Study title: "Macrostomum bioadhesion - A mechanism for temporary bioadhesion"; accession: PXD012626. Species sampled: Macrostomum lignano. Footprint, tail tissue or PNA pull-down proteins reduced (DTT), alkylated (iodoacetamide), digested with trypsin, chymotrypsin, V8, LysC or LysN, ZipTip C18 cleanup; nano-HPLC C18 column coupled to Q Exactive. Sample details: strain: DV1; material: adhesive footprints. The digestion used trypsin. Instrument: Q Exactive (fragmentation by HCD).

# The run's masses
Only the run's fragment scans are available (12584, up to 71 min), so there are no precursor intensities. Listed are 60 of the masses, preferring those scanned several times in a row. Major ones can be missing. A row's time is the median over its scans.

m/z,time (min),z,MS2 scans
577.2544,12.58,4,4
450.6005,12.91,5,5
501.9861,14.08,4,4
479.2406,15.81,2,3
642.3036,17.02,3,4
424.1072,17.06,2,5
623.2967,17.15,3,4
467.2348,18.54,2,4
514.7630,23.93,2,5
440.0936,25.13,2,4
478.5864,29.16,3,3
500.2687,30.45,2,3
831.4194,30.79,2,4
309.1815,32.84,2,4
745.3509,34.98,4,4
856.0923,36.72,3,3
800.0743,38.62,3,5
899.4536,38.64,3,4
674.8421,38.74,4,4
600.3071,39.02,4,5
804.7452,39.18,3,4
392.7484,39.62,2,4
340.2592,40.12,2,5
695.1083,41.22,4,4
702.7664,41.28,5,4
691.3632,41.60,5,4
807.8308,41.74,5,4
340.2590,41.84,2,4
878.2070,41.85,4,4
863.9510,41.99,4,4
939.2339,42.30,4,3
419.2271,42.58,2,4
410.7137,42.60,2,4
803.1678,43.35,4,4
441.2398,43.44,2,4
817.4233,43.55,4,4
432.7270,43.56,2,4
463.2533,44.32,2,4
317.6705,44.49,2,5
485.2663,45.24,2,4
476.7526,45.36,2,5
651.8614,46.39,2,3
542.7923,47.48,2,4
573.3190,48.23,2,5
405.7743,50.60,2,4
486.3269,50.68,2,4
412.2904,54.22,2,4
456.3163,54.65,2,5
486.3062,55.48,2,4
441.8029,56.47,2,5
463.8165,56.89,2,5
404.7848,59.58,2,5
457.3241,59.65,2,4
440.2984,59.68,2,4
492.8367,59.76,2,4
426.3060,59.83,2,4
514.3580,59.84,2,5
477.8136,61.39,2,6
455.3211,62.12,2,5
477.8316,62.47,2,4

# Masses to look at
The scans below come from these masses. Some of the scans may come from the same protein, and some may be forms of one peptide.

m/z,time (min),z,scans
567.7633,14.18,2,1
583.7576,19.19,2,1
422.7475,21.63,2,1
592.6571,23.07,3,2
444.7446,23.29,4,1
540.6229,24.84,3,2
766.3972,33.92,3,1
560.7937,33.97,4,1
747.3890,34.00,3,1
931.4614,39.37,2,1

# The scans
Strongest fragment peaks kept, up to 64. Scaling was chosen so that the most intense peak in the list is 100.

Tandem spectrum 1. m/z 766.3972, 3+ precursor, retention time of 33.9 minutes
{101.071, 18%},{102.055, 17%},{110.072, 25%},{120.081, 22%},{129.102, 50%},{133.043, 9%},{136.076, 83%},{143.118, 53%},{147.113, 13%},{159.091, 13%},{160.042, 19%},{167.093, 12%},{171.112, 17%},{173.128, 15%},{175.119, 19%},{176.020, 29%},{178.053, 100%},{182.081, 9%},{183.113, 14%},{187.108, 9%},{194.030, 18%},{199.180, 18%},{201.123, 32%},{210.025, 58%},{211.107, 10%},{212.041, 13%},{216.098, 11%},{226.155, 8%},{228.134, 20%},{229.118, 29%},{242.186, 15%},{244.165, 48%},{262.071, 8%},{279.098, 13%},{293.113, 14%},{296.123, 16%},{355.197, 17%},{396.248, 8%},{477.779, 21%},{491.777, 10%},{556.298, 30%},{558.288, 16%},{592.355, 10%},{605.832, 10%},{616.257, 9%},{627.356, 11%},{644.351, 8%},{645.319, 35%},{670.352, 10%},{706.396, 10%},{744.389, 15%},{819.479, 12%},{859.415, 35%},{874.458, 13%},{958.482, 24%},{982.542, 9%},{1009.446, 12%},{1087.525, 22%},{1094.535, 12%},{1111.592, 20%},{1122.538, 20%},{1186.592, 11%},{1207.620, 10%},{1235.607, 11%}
Match: AVH(+57.02)KVNLYEVEVDVSGQEPK
Assignment confidence: uncertain, 45%
Competing matches: (+57.02)-AVHKVNLYEVEVDVSGQEPK - outside chance, 20%; AVHK(+57.02)VNLYEVEVDVSGQEPK - outside chance, 5%; none of these - outside chance, 30%
Same sequence; the site is what is uncertain.
From: Vitellogenin domain-containing protein (A0A1I8JCU4), if the peptide is right
Fragment ions for the first candidate: 147.113 (y1 +K); 244.165 (y2 +P); 187.108 (y3++ +E); 558.288 (y5 +GQ); 645.319 (y6 +S); 744.389 (y7 +V); 859.415 (y8 +D); 958.482 (y9 +V); 1087.525 (y10 +E); 1186.592 (y11 +V); 171.112 (b2 +AV); 592.355 (b5 +H(+57.02)KV); 706.396 (b6 +N); 819.479 (b7 +L); 982.542 (b8 +Y); 491.777 (b8++); 1111.592 (b9 +E); 556.298 (b9++); 605.832 (b10++ +V); 670.352 (b11++ +E); 129.102 (y1-H2O); 226.155 (y2-H2O); 355.197 (y3-H2O); 143.118 (a2); 201.123 (internal EV-CO); 211.107 (internal EV-H2O); 228.134 (internal NL); 229.118 (internal EV); 293.113 (internal YE); 101.071 (Imm-Q); 102.055 (Imm-E); 110.072 (Imm-H); 136.076 (Imm-Y)

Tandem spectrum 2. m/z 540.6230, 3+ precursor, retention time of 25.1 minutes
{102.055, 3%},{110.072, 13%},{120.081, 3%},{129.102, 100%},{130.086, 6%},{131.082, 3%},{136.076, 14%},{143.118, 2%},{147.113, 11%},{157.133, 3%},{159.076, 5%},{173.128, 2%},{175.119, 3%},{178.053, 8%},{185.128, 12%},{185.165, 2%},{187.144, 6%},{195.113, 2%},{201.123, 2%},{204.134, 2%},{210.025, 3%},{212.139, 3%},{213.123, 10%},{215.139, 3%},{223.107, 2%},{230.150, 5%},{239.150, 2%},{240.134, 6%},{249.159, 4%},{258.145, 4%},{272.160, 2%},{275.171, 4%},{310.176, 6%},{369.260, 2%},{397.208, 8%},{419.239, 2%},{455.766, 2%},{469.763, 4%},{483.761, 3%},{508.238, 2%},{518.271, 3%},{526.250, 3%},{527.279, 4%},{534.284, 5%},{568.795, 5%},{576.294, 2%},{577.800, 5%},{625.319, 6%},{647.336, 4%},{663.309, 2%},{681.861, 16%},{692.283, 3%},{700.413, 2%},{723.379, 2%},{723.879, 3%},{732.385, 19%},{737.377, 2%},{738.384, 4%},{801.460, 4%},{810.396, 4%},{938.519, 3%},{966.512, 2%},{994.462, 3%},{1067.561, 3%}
Match: (+57.02)-VTIVRPYAHESYK
Assignment confidence: probable, 90%
Competing matches: none close
From: Vitellogenin domain-containing protein (A0A1I8JCU4)
Fragment ions: 147.113 (y1 +K); 310.176 (y2 +Y); 397.208 (y3 +S); 526.250 (y4 +E); 663.309 (y5 +H); 994.462 (y8 +PYA); 625.319 (y10++ +VR); 681.861 (y11++ +I); 732.385 (y12++ +T); 258.145 (b2 +(+57.02)-VT); 737.377 (b12++); 130.086 (y1-NH3); 508.238 (y4-H2O); 723.379 (y12-H2O++); 240.134 (b2-H2O); 647.336 (b11-NH3++); 129.102 (a1); 230.150 (a2); 187.144 (internal TI-CO); 215.139 (internal TI); 369.260 (internal IVR); 102.055 (Imm-E); 110.072 (Imm-H); 136.076 (Imm-Y); 723.879 (y12-H2O++ isotope)

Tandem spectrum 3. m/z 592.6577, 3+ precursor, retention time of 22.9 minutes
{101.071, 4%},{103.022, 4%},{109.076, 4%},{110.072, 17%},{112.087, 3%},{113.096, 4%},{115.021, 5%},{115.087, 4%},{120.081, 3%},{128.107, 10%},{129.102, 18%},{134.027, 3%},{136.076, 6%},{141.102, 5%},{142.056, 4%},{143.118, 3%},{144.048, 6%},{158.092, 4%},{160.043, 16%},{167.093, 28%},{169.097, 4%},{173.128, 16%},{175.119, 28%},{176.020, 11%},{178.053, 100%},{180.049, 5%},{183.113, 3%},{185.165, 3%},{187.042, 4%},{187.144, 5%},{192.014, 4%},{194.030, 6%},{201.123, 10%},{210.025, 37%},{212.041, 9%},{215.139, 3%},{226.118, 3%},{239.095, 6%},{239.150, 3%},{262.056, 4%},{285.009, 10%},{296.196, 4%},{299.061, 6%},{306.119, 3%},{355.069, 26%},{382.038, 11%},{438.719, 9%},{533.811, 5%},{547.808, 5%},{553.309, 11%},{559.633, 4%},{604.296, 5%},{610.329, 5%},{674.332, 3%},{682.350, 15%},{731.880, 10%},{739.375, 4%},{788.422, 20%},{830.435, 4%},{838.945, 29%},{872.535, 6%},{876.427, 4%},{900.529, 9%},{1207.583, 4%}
Match: VTIVRPYAH(+57.02)ESYKR
Assignment confidence: uncertain, 60%
Competing matches: VTIVRPYAHESYK(+57.02)R - outside chance, 5%; none of these - outside chance, 35%
Same sequence; the site is what is uncertain.
From: Vitellogenin domain-containing protein (A0A1I8JCU4), if the peptide is right
Fragment ions for the first candidate: 175.119 (y1 +R); 553.309 (y4 +SYK); 682.350 (y5 +E); 876.427 (y6 +H(+57.02)); 438.719 (y6++); 1207.583 (y9 +PYA); 604.296 (y9++); 731.880 (y11++ +VR); 788.422 (y12++ +I); 838.945 (y13++ +T); 559.633 (y13+++); 201.123 (b2 +VT); 900.529 (b8); 547.808 (b9++ +H(+57.02)); 158.092 (y1-NH3); 830.435 (y13-NH3++); 183.113 (b2-H2O); 296.196 (b3-H2O); 173.128 (a2); 872.535 (a8); 110.072 (Imm-H); 112.087 (Imm-R-NH3); 136.076 (Imm-Y)

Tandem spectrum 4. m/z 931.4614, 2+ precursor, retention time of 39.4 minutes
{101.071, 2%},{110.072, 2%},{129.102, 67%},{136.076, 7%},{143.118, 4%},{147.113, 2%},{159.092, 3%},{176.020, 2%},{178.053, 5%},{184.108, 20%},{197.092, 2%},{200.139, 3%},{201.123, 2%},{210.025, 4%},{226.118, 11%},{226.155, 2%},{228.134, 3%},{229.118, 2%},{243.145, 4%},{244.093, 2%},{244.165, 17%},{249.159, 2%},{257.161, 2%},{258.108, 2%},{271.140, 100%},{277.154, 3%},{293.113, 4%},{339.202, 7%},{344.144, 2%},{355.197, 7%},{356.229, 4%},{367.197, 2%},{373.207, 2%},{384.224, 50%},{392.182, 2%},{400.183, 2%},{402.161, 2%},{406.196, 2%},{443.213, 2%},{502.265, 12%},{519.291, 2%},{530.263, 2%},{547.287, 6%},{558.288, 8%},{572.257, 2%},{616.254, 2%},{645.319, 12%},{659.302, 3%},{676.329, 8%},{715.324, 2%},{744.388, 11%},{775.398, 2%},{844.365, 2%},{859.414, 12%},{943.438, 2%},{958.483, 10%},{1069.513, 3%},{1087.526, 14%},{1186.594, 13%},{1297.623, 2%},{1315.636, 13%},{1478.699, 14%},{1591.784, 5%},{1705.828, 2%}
Match: (+57.02)-VNLYEVEVDVSGQEPK
Assignment confidence: favoured, 80%
Competing matches: none of these - outside chance, 20%
From: Vitellogenin domain-containing protein (A0A1I8JCU4), if the peptide is right
Fragment ions: 147.113 (y1 +K); 244.165 (y2 +P); 373.207 (y3 +E); 558.288 (y5 +GQ); 645.319 (y6 +S); 744.388 (y7 +V); 859.414 (y8 +D); 958.483 (y9 +V); 1087.526 (y10 +E); 1186.594 (y11 +V); 1315.636 (y12 +E); 1478.699 (y13 +Y); 1591.784 (y14 +L); 1705.828 (y15 +N); 271.140 (b2 +(+57.02)-VN); 384.224 (b3 +L); 547.287 (b4 +Y); 676.329 (b5 +E); 775.398 (b6 +V); 226.155 (y2-H2O); 355.197 (y3-H2O); 1069.513 (y10-H2O); 1297.623 (y12-H2O); 367.197 (b3-NH3); 530.263 (b4-NH3); 659.302 (b5-NH3); 129.102 (a1); 243.145 (a2); 356.229 (a3); 519.291 (a4); 200.139 (internal NL-CO); 201.123 (internal EV-CO); 228.134 (internal NL); 229.118 (internal EV); 249.159 (internal LY-CO); 258.108 (internal QE); 277.154 (internal LY); 293.113 (internal YE); 344.144 (internal EVD); 392.182 (internal YEV); 402.161 (internal SGQE); 406.196 (internal LYE); 443.213 (internal VEVD); 101.071 (Imm-Q); 136.076 (Imm-Y)

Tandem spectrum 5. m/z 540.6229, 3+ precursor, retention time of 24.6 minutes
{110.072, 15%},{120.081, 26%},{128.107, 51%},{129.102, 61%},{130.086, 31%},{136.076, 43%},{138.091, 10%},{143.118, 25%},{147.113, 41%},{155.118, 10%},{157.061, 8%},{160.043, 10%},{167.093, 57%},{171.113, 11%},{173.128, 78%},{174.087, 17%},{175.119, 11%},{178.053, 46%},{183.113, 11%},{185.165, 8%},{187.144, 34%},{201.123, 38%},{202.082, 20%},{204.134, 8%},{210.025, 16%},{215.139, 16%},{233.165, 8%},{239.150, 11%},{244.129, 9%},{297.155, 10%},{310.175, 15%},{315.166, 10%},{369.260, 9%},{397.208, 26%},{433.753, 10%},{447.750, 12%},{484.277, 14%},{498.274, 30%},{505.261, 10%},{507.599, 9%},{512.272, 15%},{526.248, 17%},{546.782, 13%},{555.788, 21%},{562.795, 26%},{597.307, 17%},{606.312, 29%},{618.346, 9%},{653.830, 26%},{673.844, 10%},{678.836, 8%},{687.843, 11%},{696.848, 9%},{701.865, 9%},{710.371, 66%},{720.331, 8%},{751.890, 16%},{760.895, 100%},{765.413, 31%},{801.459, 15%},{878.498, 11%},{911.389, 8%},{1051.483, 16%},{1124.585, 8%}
Same precursor as scan 2 and at about the same time. A modification may sit on another residue here, which would move the fragments between the two sites. Shared peaks include that scan's y1, y2, y3 and y4.
Match: VTIVRPYAH(+57.02)ESYK
Assignment confidence: favoured, 75%
Competing matches: none of these - outside chance, 25%
From: Vitellogenin domain-containing protein (A0A1I8JCU4), if the peptide is right
Fragment ions: 147.113 (y1 +K); 310.175 (y2 +Y); 397.208 (y3 +S); 526.248 (y4 +E); 720.331 (y5 +H(+57.02)); 1051.483 (y8 +PYA); 653.830 (y10++ +VR); 710.371 (y11++ +I); 760.895 (y12++ +T); 507.599 (y12+++); 201.123 (b2 +VT); 129.102 (y1-H2O); 130.086 (y1-NH3); 701.865 (y11-NH3++); 751.890 (y12-H2O++); 183.113 (b2-H2O); 173.128 (a2); 187.144 (internal TI-CO); 215.139 (internal TI); 369.260 (internal IVR); 110.072 (Imm-H); 136.076 (Imm-Y)

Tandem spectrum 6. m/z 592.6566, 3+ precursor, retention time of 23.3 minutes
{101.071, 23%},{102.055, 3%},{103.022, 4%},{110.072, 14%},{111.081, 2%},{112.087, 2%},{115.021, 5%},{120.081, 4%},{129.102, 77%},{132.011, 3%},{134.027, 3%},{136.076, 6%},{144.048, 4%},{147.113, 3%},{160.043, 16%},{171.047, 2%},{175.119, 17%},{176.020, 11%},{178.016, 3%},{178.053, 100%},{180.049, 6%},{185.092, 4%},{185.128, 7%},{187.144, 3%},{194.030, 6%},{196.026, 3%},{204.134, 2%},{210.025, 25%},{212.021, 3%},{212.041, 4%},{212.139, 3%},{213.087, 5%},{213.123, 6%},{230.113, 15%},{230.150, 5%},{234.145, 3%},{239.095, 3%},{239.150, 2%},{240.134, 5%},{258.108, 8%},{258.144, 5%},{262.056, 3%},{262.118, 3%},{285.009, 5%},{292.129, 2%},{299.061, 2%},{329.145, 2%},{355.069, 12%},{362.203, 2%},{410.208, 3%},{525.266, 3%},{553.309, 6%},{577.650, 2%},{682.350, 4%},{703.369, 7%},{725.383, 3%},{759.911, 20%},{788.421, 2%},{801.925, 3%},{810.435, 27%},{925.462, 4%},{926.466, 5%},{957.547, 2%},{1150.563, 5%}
Relative to scan 2, this peptide measures about 156.10 Da heavier. The peaks in common include that scan's b2. Moved by the same mass, divided by the ion's charge: that scan's y3 to 553.309 (y4 here), y4 to 682.350 (y5 here), y8 to 1150.563 (y9 here), y10++ to 703.369 (y11++ here), y11++ to 759.911 (y12++ here).
Match: (+57.02)-VTIVRPYAHESYKR
Assignment confidence: probable, 85%
Competing matches: none of these - outside chance, 15%
From: Vitellogenin domain-containing protein (A0A1I8JCU4)
Fragment ions: 175.119 (y1 +R); 553.309 (y4 +SYK); 682.350 (y5 +E); 410.208 (y6++ +H); 1150.563 (y9 +PYA); 703.369 (y11++ +VR); 759.911 (y12++ +I); 810.435 (y13++ +T); 258.144 (b2 +(+57.02)-VT); 957.547 (b8); 801.925 (y13-NH3++); 240.134 (b2-H2O); 129.102 (a1); 230.150 (a2); 102.055 (Imm-E); 110.072 (Imm-H); 112.087 (Imm-R-NH3); 136.076 (Imm-Y)

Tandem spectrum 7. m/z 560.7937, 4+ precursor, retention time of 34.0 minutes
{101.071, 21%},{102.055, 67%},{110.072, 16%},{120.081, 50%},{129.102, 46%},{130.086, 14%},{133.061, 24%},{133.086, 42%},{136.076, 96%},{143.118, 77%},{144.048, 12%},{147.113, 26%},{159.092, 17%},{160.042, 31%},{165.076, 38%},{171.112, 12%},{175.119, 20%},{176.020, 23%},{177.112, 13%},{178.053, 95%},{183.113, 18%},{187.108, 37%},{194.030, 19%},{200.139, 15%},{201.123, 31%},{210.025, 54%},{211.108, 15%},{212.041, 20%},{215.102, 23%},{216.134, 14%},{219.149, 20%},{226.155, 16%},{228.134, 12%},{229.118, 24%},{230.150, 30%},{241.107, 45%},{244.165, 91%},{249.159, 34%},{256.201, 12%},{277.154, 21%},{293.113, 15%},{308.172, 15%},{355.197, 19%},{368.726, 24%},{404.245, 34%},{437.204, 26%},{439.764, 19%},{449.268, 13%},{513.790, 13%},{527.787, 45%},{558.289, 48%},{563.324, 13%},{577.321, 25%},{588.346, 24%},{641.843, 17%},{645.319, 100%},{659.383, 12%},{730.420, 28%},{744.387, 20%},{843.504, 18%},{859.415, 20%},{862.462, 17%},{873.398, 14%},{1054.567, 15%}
Match: AVHKVNLYEVEVDVSGQEPK
Assignment confidence: secure, 99%
Competing matches: none close
From: Vitellogenin domain-containing protein (A0A1I8JCU4)
Fragment ions: 147.113 (y1 +K); 244.165 (y2 +P); 187.108 (y3++ +E); 558.289 (y5 +GQ); 645.319 (y6 +S); 744.387 (y7 +V); 859.415 (y8 +D); 171.112 (b2 +AV); 308.172 (b3 +H); 1054.567 (b9); 527.787 (b9++); 577.321 (b10++ +V); 641.843 (b11++ +E); 129.102 (y1-H2O); 130.086 (y1-NH3); 226.155 (y2-H2O); 355.197 (y3-H2O); 143.118 (a2); 101.071 (Imm-Q); 102.055 (Imm-E); 110.072 (Imm-H); 136.076 (Imm-Y)

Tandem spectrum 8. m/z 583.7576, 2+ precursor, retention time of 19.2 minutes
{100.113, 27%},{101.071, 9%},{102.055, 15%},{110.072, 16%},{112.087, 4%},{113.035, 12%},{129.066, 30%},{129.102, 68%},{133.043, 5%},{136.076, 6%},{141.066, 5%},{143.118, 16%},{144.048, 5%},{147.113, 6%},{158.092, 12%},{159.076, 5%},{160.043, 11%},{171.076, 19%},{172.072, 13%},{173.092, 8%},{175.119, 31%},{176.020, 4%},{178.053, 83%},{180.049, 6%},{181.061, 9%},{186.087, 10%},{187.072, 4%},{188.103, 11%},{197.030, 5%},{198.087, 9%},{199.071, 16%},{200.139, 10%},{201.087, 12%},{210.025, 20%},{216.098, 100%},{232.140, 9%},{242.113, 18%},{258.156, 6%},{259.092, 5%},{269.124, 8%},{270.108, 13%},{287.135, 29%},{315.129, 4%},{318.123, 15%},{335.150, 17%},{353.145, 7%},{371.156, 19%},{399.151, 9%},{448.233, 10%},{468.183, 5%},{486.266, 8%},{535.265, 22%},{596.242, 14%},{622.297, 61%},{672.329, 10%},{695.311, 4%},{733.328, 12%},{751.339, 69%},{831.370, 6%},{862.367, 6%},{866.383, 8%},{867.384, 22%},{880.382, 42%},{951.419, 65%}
Match: TNAEESSIC(+57.02)R
Assignment confidence: secure, 99%
Competing matches: none close
From: Vitellogenin domain-containing protein (A0A1I8JCU4)
Fragment ions: 175.119 (y1 +R); 335.150 (y2 +C(+57.02)); 448.233 (y3 +I); 535.265 (y4 +S); 622.297 (y5 +S); 751.339 (y6 +E); 880.382 (y7 +E); 951.419 (y8 +A); 216.098 (b2 +TN); 287.135 (b3 +A); 158.092 (y1-NH3); 318.123 (y2-NH3); 733.328 (y6-H2O); 862.367 (y7-H2O); 198.087 (b2-H2O); 199.071 (b2-NH3); 269.124 (b3-H2O); 270.108 (b3-NH3); 399.151 (b4-NH3); 188.103 (a2); 173.092 (internal AE-CO); 186.087 (internal NA); 201.087 (internal AE); 259.092 (internal EE); 315.129 (internal NAE); 102.055 (Imm-E); 112.087 (Imm-R-NH3); 133.043 (Imm-C(cam))

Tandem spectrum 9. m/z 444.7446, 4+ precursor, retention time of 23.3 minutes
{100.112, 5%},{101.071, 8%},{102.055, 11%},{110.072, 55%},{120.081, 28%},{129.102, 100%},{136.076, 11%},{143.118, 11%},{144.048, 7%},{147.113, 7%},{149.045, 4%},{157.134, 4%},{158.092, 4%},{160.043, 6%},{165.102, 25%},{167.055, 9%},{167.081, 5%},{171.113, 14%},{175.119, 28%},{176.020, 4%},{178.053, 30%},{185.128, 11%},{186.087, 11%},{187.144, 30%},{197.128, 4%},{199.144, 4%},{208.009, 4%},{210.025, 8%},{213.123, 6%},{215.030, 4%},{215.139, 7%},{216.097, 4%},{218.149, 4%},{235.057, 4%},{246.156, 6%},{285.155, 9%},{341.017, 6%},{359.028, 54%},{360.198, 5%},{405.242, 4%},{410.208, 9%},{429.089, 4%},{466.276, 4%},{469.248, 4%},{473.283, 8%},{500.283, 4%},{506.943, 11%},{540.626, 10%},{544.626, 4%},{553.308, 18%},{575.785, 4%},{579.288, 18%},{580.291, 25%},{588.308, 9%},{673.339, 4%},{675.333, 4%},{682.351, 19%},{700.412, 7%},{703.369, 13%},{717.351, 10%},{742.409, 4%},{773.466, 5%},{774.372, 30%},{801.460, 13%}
The same neutral mass as scan 6, at another charge and at about the same time. The peaks in common include scan 6's y1, y4, y5, y6++ and y11++.
Match: (+57.02)-VTIVRPYAHESYKR
Assignment confidence: probable, 85%
Competing matches: none of these - outside chance, 15%
From: Vitellogenin domain-containing protein (A0A1I8JCU4)
Fragment ions: 175.119 (y1 +R); 466.276 (y3 +YK); 553.308 (y4 +S); 682.351 (y5 +E); 410.208 (y6++ +H); 575.785 (y9++ +PYA); 703.369 (y11++ +VR); 469.248 (y11+++); 506.943 (y12+++ +I); 540.626 (y13+++ +T); 158.092 (y1-NH3); 129.102 (a1); 102.055 (Imm-E); 110.072 (Imm-H); 136.076 (Imm-Y)

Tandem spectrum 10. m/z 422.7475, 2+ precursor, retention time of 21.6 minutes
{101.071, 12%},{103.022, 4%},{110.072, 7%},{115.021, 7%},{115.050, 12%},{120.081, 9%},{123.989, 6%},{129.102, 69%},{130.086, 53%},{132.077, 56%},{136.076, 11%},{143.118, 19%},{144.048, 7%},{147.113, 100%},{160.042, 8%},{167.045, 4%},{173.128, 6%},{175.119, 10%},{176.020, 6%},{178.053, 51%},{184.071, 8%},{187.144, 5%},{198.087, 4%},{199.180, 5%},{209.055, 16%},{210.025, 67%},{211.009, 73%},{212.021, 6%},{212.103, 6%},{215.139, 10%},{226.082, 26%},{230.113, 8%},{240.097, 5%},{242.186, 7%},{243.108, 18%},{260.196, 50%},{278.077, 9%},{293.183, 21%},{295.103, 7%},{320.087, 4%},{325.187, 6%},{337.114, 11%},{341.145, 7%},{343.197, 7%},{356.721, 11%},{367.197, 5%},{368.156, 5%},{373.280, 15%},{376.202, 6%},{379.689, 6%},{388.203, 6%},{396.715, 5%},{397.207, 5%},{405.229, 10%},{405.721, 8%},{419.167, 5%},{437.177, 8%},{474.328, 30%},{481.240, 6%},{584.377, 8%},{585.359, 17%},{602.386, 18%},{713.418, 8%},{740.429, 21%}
Match: NQQTLLK
Assignment confidence: secure, 99%
Competing matches: none close
From: Vitellogenin domain-containing protein (A0A1I8JCU4)
Fragment ions: 147.113 (y1 +K); 260.196 (y2 +L); 373.280 (y3 +L); 474.328 (y4 +T); 602.386 (y5 +Q); 243.108 (b2 +NQ); 129.102 (y1-H2O); 130.086 (y1-NH3); 242.186 (y2-H2O); 584.377 (y5-H2O); 585.359 (y5-NH3); 293.183 (y5-NH3++); 713.418 (y6-NH3); 356.721 (y6-H2O++); 226.082 (b2-NH3); 325.187 (internal QTL-H2O); 343.197 (internal QTL); 101.071 (Imm-Q)

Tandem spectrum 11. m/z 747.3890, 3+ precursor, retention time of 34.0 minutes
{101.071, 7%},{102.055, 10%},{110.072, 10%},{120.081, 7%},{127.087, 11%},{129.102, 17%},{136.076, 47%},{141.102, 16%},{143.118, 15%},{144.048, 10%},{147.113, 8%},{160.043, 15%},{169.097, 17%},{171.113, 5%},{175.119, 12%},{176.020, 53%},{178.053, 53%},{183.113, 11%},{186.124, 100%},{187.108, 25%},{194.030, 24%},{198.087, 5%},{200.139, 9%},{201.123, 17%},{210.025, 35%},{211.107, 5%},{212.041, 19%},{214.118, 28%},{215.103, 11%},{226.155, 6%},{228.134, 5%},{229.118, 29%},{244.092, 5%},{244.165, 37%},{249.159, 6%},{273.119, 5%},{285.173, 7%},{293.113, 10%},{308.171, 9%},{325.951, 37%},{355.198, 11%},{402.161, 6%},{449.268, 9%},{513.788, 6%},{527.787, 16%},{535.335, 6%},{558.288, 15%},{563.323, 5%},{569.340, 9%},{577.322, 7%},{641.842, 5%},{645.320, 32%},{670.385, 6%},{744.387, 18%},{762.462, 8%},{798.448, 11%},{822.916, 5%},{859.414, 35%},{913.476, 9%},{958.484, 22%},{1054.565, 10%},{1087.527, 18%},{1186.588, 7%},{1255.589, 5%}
Same neutral mass as scan 7, at another charge and at about the same time. Shared peaks include scan 7's b11++, y1, y2, y3++, y5, y6, y7 and y8.
Match: AVHKVNLYEVEVDVSGQEPK
Assignment confidence: secure, 99%
Competing matches: none close
From: Vitellogenin domain-containing protein (A0A1I8JCU4)
Fragment ions: 147.113 (y1 +K); 244.165 (y2 +P); 187.108 (y3++ +E); 558.288 (y5 +GQ); 645.320 (y6 +S); 744.387 (y7 +V); 859.414 (y8 +D); 958.484 (y9 +V); 1087.527 (y10 +E); 1186.588 (y11 +V); 171.113 (b2 +AV); 308.171 (b3 +H); 535.335 (b5 +KV); 762.462 (b7 +NL); 1054.565 (b9 +YE); 527.787 (b9++); 577.322 (b10++ +V); 641.842 (b11++ +E); 129.102 (y1-H2O); 226.155 (y2-H2O); 355.198 (y3-H2O); 143.118 (a2); 273.119 (internal SGQ); 402.161 (internal SGQE); 101.071 (Imm-Q); 102.055 (Imm-E); 110.072 (Imm-H); 136.076 (Imm-Y)

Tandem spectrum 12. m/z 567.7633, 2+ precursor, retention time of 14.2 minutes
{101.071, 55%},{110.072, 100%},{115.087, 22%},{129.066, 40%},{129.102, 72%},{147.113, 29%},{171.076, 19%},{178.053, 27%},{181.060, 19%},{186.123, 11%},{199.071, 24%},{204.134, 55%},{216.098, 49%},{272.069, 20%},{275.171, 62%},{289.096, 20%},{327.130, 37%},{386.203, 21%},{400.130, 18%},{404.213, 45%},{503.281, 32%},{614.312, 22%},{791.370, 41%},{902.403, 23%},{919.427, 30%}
Match: TNQC(+57.02)QVEAGK
Assignment confidence: secure, 99%
Competing matches: none close
From: Vitellogenin domain-containing protein (A0A1I8JCU4)
Fragment ions: 147.113 (y1 +K); 204.134 (y2 +G); 275.171 (y3 +A); 404.213 (y4 +E); 503.281 (y5 +V); 791.370 (y7 +C(+57.02)Q); 919.427 (y8 +Q); 216.098 (b2 +TN); 129.102 (y1-H2O); 186.123 (y2-H2O); 386.203 (y4-H2O); 614.312 (y6-NH3); 902.403 (y8-NH3); 199.071 (b2-NH3); 327.130 (b3-NH3); 129.066 (internal AG); 289.096 (internal QC(+57.02)); 101.071 (Imm-Q)

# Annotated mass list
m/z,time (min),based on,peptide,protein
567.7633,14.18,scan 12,TNQC(+57.02)QVEAGK,Vitellogenin domain-containing protein (A0A1I8JCU4)
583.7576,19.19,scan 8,TNAEESSIC(+57.02)R,Vitellogenin domain-containing protein (A0A1I8JCU4)
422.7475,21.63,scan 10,NQQTLLK,Vitellogenin domain-containing protein (A0A1I8JCU4)
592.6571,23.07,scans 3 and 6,(+57.02)-VTIVRPYAHESYKR,Vitellogenin domain-containing protein (A0A1I8JCU4)
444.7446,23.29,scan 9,(+57.02)-VTIVRPYAHESYKR,Vitellogenin domain-containing protein (A0A1I8JCU4)
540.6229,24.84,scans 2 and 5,(+57.02)-VTIVRPYAHESYK,Vitellogenin domain-containing protein (A0A1I8JCU4)
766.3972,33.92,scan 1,AVH(+57.02)KVNLYEVEVDVSGQEPK (only a guess),"Vitellogenin domain-containing protein (A0A1I8JCU4), if the peptide is right"
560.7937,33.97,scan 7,AVHKVNLYEVEVDVSGQEPK,Vitellogenin domain-containing protein (A0A1I8JCU4)
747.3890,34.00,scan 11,AVHKVNLYEVEVDVSGQEPK,Vitellogenin domain-containing protein (A0A1I8JCU4)
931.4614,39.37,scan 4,(+57.02)-VNLYEVEVDVSGQEPK (uncertain),"Vitellogenin domain-containing protein (A0A1I8JCU4), if the peptide is right"

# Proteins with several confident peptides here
- Scans 2, 6, 7, 8, 9, 10, 11 and 12: 6 peptides of Vitellogenin domain-containing protein (A0A1I8JCU4). These scans cover residues 1833-1842, 1849-1858, 1928-1934 and 1981-2014 of its 2081 residues. Scans 1, 3, 4 and 5 may belong here too.